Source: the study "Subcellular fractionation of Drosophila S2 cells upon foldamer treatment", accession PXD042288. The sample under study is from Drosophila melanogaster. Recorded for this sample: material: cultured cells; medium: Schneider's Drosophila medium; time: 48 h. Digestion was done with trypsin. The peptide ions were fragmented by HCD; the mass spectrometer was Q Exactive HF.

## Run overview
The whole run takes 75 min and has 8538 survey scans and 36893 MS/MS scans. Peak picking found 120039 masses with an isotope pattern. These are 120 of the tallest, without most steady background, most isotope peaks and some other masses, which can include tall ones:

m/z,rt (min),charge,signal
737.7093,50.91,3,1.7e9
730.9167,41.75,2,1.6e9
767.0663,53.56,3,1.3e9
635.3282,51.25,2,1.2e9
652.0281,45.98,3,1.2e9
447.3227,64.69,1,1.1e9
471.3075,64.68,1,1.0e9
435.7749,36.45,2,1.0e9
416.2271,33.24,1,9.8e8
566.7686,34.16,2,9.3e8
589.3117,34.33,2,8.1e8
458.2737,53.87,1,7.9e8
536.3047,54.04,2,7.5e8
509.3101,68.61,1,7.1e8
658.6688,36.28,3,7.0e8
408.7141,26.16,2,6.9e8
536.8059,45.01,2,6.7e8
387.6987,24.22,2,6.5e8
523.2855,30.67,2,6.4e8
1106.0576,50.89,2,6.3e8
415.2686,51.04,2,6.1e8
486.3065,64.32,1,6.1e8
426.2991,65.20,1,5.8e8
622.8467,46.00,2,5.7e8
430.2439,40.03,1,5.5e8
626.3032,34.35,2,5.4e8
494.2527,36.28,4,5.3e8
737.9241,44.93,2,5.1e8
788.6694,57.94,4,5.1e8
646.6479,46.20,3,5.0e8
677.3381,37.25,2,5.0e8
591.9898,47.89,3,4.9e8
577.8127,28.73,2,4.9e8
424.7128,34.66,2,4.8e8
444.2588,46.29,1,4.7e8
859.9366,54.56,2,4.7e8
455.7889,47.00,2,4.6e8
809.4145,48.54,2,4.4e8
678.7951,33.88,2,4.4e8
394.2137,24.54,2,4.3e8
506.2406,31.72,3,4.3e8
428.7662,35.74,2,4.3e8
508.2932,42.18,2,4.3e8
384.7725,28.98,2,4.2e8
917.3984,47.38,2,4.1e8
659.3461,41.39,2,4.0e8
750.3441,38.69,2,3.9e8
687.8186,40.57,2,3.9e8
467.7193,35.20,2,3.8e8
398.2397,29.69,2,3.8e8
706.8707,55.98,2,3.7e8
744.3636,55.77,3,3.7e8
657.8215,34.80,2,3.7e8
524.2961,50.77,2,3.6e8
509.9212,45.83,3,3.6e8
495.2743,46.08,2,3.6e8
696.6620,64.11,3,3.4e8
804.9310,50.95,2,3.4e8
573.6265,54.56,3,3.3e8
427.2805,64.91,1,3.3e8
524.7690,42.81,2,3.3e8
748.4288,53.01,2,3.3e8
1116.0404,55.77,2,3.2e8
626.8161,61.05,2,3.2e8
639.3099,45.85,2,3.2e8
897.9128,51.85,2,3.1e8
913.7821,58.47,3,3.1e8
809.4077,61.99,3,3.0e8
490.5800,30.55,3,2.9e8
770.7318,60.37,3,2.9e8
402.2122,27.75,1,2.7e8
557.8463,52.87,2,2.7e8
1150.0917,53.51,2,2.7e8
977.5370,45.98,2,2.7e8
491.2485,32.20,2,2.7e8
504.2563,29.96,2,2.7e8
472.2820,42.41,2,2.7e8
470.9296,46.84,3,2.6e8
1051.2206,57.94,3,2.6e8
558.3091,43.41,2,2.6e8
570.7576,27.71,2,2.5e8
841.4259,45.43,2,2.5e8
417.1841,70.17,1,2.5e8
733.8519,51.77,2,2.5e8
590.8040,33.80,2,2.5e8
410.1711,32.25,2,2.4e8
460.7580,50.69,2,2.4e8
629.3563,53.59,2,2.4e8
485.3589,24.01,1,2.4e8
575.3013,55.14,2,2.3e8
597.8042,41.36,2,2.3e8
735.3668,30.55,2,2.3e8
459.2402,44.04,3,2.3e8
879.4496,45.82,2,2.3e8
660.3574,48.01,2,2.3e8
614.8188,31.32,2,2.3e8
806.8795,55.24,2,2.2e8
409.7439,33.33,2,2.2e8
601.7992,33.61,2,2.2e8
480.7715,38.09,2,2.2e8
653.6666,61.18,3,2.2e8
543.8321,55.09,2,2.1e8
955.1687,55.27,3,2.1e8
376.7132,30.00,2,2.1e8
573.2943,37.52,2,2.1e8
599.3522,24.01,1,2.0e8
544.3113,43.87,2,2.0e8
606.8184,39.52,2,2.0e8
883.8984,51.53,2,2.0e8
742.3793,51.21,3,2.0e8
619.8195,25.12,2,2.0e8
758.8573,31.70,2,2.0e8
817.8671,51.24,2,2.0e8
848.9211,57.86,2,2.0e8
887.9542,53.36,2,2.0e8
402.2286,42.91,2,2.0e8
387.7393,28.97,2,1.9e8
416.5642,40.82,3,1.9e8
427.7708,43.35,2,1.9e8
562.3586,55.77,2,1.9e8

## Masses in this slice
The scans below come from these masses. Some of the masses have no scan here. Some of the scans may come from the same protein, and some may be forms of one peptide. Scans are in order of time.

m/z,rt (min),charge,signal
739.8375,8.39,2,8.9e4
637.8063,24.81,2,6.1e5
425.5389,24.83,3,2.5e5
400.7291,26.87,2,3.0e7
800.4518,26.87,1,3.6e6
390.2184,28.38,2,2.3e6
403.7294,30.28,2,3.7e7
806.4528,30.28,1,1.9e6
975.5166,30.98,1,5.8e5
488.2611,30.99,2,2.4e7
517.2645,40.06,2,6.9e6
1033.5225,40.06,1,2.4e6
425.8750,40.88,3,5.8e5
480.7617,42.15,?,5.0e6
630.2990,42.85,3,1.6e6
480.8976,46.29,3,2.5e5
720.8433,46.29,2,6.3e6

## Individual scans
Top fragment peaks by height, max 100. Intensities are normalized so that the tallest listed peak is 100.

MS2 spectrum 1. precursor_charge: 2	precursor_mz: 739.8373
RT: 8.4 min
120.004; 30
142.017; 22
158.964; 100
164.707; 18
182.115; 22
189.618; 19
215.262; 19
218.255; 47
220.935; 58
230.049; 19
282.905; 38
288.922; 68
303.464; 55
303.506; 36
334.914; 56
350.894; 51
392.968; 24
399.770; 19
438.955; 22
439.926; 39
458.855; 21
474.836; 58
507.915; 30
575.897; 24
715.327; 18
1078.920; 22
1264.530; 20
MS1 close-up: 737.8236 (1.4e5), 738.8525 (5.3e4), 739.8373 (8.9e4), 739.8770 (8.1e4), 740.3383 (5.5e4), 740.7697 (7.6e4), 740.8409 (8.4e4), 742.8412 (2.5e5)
Labelled peaks: none made
Interpretation: unidentified

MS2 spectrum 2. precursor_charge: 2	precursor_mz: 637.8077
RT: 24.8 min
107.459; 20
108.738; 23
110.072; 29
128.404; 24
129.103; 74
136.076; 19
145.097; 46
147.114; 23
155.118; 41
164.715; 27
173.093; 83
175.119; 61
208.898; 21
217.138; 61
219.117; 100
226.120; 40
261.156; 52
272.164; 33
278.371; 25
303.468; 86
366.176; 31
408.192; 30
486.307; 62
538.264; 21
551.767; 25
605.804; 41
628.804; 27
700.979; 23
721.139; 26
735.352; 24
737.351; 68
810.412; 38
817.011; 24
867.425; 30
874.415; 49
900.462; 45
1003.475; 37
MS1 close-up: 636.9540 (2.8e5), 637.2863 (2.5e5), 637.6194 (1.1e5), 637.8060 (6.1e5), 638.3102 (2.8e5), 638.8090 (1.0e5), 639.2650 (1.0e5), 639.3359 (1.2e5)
Labelled peaks: y1 +K at 147.114 | y2 +N at 261.156 | y3 +M[Oxidation] at 408.192 | y6 +TID at 737.351 | y7 +H at 874.415 | y9++ +VE at 551.767 | b2 +TA at 173.093 | b3 +V at 272.164 | b5 +EH at 538.264 | b8 +TID at 867.425 | y1-H2O at 129.103 | y7-CH4SO at 810.412 | a2 at 145.097 | precursor-H2O++ at 628.804 | int VEH at 366.176 | immonium H at 110.072
Interpretation: TAVEHTIDM[Oxidation]NK
Confidence in the match: 99%
From: Protein bicaudal D (BicD, P16568)

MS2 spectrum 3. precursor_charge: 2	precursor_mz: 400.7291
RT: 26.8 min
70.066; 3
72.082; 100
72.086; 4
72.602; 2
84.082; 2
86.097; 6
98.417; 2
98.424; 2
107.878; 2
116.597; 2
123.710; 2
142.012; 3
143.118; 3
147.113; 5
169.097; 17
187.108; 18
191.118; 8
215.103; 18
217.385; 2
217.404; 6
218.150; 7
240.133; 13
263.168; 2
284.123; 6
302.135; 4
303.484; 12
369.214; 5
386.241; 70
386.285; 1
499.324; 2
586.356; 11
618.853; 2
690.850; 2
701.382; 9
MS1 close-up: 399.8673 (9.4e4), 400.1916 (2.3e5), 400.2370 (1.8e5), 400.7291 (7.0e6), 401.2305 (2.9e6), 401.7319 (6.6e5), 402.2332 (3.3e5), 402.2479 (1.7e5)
Labelled peaks: y1 +K at 147.113 | y2 +A at 218.150 | y4 +PA at 386.241 | y5 +I at 499.324 | y6 +S at 586.356 | y7 +D at 701.382 | b2 +VD at 215.103 | b3 +S at 302.135 | y4-NH3 at 369.214 | b3-H2O at 284.123 | a2 at 187.108 | int PA at 169.097 | int PAA at 240.133 | immonium P at 70.066 | immonium V at 72.082 | immonium K-NH3 at 84.082 | immonium L/I at 86.097
Interpretation: VDSIPAAK
Confidence in the match: 99%
From: Large ribosomal subunit protein eL20 (RpL18A, P41093)

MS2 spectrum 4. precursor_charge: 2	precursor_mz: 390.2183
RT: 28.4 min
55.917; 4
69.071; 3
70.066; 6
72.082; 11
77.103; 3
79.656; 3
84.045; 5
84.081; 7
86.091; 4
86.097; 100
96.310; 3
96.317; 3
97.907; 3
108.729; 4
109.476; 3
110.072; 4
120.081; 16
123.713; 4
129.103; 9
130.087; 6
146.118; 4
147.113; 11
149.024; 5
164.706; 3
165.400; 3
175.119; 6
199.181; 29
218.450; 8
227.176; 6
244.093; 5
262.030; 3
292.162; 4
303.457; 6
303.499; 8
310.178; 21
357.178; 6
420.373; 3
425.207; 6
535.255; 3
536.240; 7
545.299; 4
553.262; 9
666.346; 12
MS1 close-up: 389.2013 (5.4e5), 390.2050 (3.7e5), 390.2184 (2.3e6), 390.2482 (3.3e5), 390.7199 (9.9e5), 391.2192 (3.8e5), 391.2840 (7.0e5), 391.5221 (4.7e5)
Labelled peaks: y1 +K at 147.113 | y2 +Y at 310.178 | y3 +D at 425.207 | y5 +GA at 553.262 | y6 +I at 666.346 | b2 +II at 227.176 | y1-H2O at 129.103 | y1-NH3 at 130.087 | y5-H2O at 535.255 | y5-NH3 at 536.240 | a2 at 199.181 | int GAD at 244.093 | int IGAD at 357.178 | immonium K-NH3 at 84.081 | immonium L/I at 86.097
Interpretation: IIGADYK
Confidence in the match: 40%
Other contenders: IGIADYK 35%

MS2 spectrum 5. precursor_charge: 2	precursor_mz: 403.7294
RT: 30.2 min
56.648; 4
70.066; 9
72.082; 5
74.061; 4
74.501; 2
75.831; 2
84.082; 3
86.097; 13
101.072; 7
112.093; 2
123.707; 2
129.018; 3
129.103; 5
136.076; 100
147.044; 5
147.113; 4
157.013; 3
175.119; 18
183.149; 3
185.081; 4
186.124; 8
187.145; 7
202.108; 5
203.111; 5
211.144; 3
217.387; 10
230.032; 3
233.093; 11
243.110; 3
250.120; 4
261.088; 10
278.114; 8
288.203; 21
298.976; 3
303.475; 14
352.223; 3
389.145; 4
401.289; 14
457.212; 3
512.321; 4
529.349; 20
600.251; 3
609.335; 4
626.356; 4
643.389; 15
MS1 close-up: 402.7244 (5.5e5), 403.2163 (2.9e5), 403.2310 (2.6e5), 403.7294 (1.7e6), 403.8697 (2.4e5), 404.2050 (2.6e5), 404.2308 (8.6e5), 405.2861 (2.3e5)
Labelled peaks: y1 +R at 175.119 | y2 +I at 288.203 | y3 +L at 401.289 | y5 +GA at 529.349 | y6 +N at 643.389 | b2 +YN at 278.114 | y5-NH3 at 512.321 | b2-NH3 at 261.088 | b4-NH3 at 389.145 | a2 at 250.120 | int NGA at 243.110 | immonium L/I at 86.097 | immonium Y at 136.076
Interpretation: YNGALIR
Confidence in the match: 98%
From: Cilia- and flagella-associated protein 52 (CG10064-RA, W8NYV8)

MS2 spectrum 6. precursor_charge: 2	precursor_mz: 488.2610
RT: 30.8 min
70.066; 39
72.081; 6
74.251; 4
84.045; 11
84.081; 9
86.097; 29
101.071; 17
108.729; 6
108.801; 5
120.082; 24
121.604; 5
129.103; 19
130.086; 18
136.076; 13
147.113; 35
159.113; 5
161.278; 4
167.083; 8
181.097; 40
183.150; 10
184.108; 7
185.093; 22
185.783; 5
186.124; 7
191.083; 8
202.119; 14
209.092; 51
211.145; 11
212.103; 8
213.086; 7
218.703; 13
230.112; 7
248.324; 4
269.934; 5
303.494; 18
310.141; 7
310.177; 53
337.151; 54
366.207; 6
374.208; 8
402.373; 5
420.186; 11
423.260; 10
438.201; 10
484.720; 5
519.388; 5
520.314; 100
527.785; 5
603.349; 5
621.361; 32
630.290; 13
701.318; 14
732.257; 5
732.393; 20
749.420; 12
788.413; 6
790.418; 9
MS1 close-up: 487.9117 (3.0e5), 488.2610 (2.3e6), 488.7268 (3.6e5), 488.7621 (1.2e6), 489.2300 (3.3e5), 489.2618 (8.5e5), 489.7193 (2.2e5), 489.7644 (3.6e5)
Labelled peaks: y1 +K at 147.113 | y2 +Y at 310.177 | y3 +L at 423.260 | y4 +P at 520.314 | y5 +T at 621.361 | y6 +Q at 749.420 | y1-H2O at 129.103 | y1-NH3 at 130.086 | y5-H2O at 603.349 | y6-NH3 at 732.393 | y6-H2O++ at 366.207 | b2-H2O at 209.092 | b3-H2O at 337.151 | b4-H2O at 438.201 | int PL-CO at 183.150 | int QT-CO at 202.119 | int PL at 211.145 | int QT-H2O at 212.103 | int QT at 230.112 | int PLY at 374.208 | immonium P at 70.066 | immonium E-H2O at 84.045 | immonium K-NH3 at 84.081 | immonium L/I at 86.097 | immonium Q at 101.071 | immonium Y at 136.076
Interpretation: EPQTPLYK
Confidence in the match: 99%
From: Large ribosomal subunit protein eL20 (RpL18A, P41093)

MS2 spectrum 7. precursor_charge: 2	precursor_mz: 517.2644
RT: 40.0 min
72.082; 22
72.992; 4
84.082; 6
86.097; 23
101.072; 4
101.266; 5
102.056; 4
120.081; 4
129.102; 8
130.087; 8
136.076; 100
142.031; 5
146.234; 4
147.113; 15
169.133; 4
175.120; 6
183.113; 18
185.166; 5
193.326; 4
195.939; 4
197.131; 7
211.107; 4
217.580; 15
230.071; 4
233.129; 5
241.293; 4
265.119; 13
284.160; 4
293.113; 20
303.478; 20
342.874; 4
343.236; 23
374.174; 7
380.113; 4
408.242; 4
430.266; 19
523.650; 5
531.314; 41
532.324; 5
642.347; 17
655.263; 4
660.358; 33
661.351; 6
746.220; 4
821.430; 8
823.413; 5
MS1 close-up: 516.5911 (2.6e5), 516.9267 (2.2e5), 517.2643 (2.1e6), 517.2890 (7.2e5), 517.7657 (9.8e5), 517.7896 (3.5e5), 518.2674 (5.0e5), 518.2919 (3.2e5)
Labelled peaks: y1 +K at 147.113 | y3 +PV at 343.236 | y4 +S at 430.266 | y5 +T at 531.314 | y6 +E at 660.358 | y7 +Y at 823.413 | b2 +[Gln->pyro-Glu]-QV at 211.107 | b3 +Y at 374.174 | y1-H2O at 129.102 | y1-NH3 at 130.087 | y6-H2O at 642.347 | a2 at 183.113 | int PV-CO at 169.133 | int PV at 197.131 | int YE-CO at 265.119 | int SPV at 284.160 | int YE at 293.113 | immonium V at 72.082 | immonium K-NH3 at 84.082 | immonium Q at 101.072 | immonium E at 102.056 | immonium Y at 136.076
Interpretation: [Gln->pyro-Glu]-QVYETSPVK
Confidence in the match: 99%
From: Large ribosomal subunit protein eL20 (RpL18A, P41093)

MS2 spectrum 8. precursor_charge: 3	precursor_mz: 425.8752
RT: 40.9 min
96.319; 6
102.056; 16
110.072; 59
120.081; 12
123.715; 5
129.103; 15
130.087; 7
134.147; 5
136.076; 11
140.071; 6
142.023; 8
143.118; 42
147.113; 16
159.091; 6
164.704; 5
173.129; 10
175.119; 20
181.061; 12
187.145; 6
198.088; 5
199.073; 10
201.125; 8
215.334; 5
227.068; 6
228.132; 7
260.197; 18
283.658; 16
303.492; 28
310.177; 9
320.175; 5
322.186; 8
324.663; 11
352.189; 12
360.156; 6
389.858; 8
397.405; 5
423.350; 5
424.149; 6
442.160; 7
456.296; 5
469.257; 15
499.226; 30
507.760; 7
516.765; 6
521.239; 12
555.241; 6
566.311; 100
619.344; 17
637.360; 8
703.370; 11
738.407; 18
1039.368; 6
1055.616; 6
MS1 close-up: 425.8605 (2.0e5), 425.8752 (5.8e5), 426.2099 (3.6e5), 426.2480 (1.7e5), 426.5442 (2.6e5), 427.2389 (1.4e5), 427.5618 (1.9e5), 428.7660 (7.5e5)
Labelled peaks: y1 +R at 175.119 | y2 +F at 322.186 | y3 +F at 469.257 | y4 +P at 566.311 | y4++ at 283.658 | y5 +H at 703.370 | y5++ at 352.189 | y8++ +ESI at 516.765 | y8-H2O++ at 507.760 | b2-NH3 at 227.068 | b4-H2O at 442.160 | b5-H2O at 555.241 | int SI-CO at 173.129 | int SI at 201.125 | immonium E at 102.056 | immonium H at 110.072 | immonium F at 120.081
Interpretation: QDESIHPFFR
Confidence in the match: 99%
From: Endonuclease (EndoG, Q7JXB9)

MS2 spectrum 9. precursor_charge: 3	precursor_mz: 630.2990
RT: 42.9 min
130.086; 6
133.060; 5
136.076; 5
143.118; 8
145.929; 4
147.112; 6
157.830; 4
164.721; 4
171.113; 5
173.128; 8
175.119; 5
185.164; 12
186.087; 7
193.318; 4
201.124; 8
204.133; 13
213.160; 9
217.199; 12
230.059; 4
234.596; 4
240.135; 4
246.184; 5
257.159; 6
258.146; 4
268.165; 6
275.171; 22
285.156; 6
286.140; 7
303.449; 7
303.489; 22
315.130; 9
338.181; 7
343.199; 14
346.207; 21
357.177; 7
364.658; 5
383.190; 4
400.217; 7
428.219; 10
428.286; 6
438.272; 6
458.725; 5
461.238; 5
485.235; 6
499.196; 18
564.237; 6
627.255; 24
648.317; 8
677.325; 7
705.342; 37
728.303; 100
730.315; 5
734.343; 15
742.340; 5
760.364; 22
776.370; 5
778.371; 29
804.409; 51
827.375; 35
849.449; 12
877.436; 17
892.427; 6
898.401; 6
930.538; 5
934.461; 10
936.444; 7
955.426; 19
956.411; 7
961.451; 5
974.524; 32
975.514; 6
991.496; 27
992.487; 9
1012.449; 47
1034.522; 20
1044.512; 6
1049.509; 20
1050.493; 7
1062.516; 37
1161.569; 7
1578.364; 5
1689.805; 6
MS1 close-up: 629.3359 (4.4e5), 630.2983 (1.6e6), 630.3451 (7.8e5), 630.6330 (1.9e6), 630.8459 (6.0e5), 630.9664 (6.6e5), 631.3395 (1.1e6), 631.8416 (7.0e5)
Labelled peaks: y1 +R at 175.119 | y2 +Y at 338.181 | y3 +C[+58.0055] at 499.196 | y4 +Q at 627.255 | y5 +T at 728.303 | y5++ at 364.658 | y6 +V at 827.375 | y7 +A at 898.401 | y8 +G at 955.426 | y9 +G at 1012.449 | b4 at 564.237 | b5 +L at 677.325 | b6 +T at 778.371 | b7 +V at 877.436 | b8 +G at 934.461 | b9 +G at 991.496 | b10 +A at 1062.516 | b11 +V at 1161.569 | b14++ +TQC[+58.0055] at 776.370 | b6-H2O at 760.364 | b8-H2O++ at 458.725 | b10-H2O at 1044.512 | a7 at 849.449 | a10 at 1034.522 | int AV-CO at 143.118 | int AV at 171.113 | int TV-CO at 173.128 | int GGA at 186.087 | int TV at 201.124 | int TVG-H2O at 240.135 | int TVG at 258.146 | int VGGA at 285.156 | int AVTQ at 400.217 | immonium Y at 136.076
Interpretation: EYRDLTVGGAVTQC[+58.0055]YR
Confidence in the match: 90%
From: Large ribosomal subunit protein eL20 (RpL18A, P41093)
Another precursor seems to contribute: ATIGIVGGSDLEK [z=2] - y1 at 147.112 | b4 at 343.199 | y6 at 648.317 | y7 at 705.342 | y8 at 804.409

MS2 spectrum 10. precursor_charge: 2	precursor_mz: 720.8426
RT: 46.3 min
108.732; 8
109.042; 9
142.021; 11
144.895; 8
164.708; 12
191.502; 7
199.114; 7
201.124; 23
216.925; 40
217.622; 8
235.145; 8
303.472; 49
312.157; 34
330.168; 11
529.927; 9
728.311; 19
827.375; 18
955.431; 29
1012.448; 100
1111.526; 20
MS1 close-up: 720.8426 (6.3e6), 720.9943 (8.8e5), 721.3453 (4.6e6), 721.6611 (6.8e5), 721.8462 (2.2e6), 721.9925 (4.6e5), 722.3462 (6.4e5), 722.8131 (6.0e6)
Compared with scan 9, this peptide measures about 448.20 Da lighter. Recurring here: scan 9's y5, y6, y8 and y9. Moved by the same mass: that scan's b6 to 330.168 (b3 here).
Labelled peaks: y5 at 728.311 | y6 +V at 827.375 | y8 +GA at 955.431 | y9 +G at 1012.448 | y10 +V at 1111.526 | b3 +DLT at 330.168 | b3-H2O at 312.157 | a2 at 201.124
Interpretation: DLTVGGAVTQC[+58.0055]YR
Confidence in the match: 90%
From: Large ribosomal subunit protein eL20 (RpL18A, P41093)

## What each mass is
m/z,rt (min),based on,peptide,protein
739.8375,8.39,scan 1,unlabelled,-
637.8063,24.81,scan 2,TAVEHTIDM[Oxidation]NK,BicD
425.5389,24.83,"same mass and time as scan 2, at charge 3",TAVEHTIDM[Oxidation]NK,BicD
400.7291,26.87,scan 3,VDSIPAAK,RpL18A
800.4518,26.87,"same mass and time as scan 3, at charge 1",VDSIPAAK,RpL18A
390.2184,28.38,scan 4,IIGADYK (only a guess),-
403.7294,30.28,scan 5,YNGALIR,Cilia- and flagella-associated protein 52 (W8NYV8)
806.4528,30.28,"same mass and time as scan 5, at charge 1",YNGALIR,Cilia- and flagella-associated protein 52 (W8NYV8)
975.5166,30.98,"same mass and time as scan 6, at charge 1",EPQTPLYK,RpL18A
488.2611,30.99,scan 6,EPQTPLYK,RpL18A
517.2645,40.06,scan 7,[Gln->pyro-Glu]-QVYETSPVK,RpL18A
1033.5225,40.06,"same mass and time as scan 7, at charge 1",[Gln->pyro-Glu]-QVYETSPVK,RpL18A
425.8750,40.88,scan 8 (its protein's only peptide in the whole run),QDESIHPFFR,EndoG (rests on one peptide)
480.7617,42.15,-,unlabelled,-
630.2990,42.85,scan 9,EYRDLTVGGAVTQC[+58.0055]YR,RpL18A
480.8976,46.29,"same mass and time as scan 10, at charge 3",DLTVGGAVTQC[+58.0055]YR,RpL18A
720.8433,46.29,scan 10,DLTVGGAVTQC[+58.0055]YR,RpL18A

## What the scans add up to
- Scans 3, 6, 7, 9 and 10: 5 peptides of Large ribosomal subunit protein eL20 (RpL18A, P41093). These scans cover residues 22-29, 66-74, 96-111 and 129-136 of its 177 residues.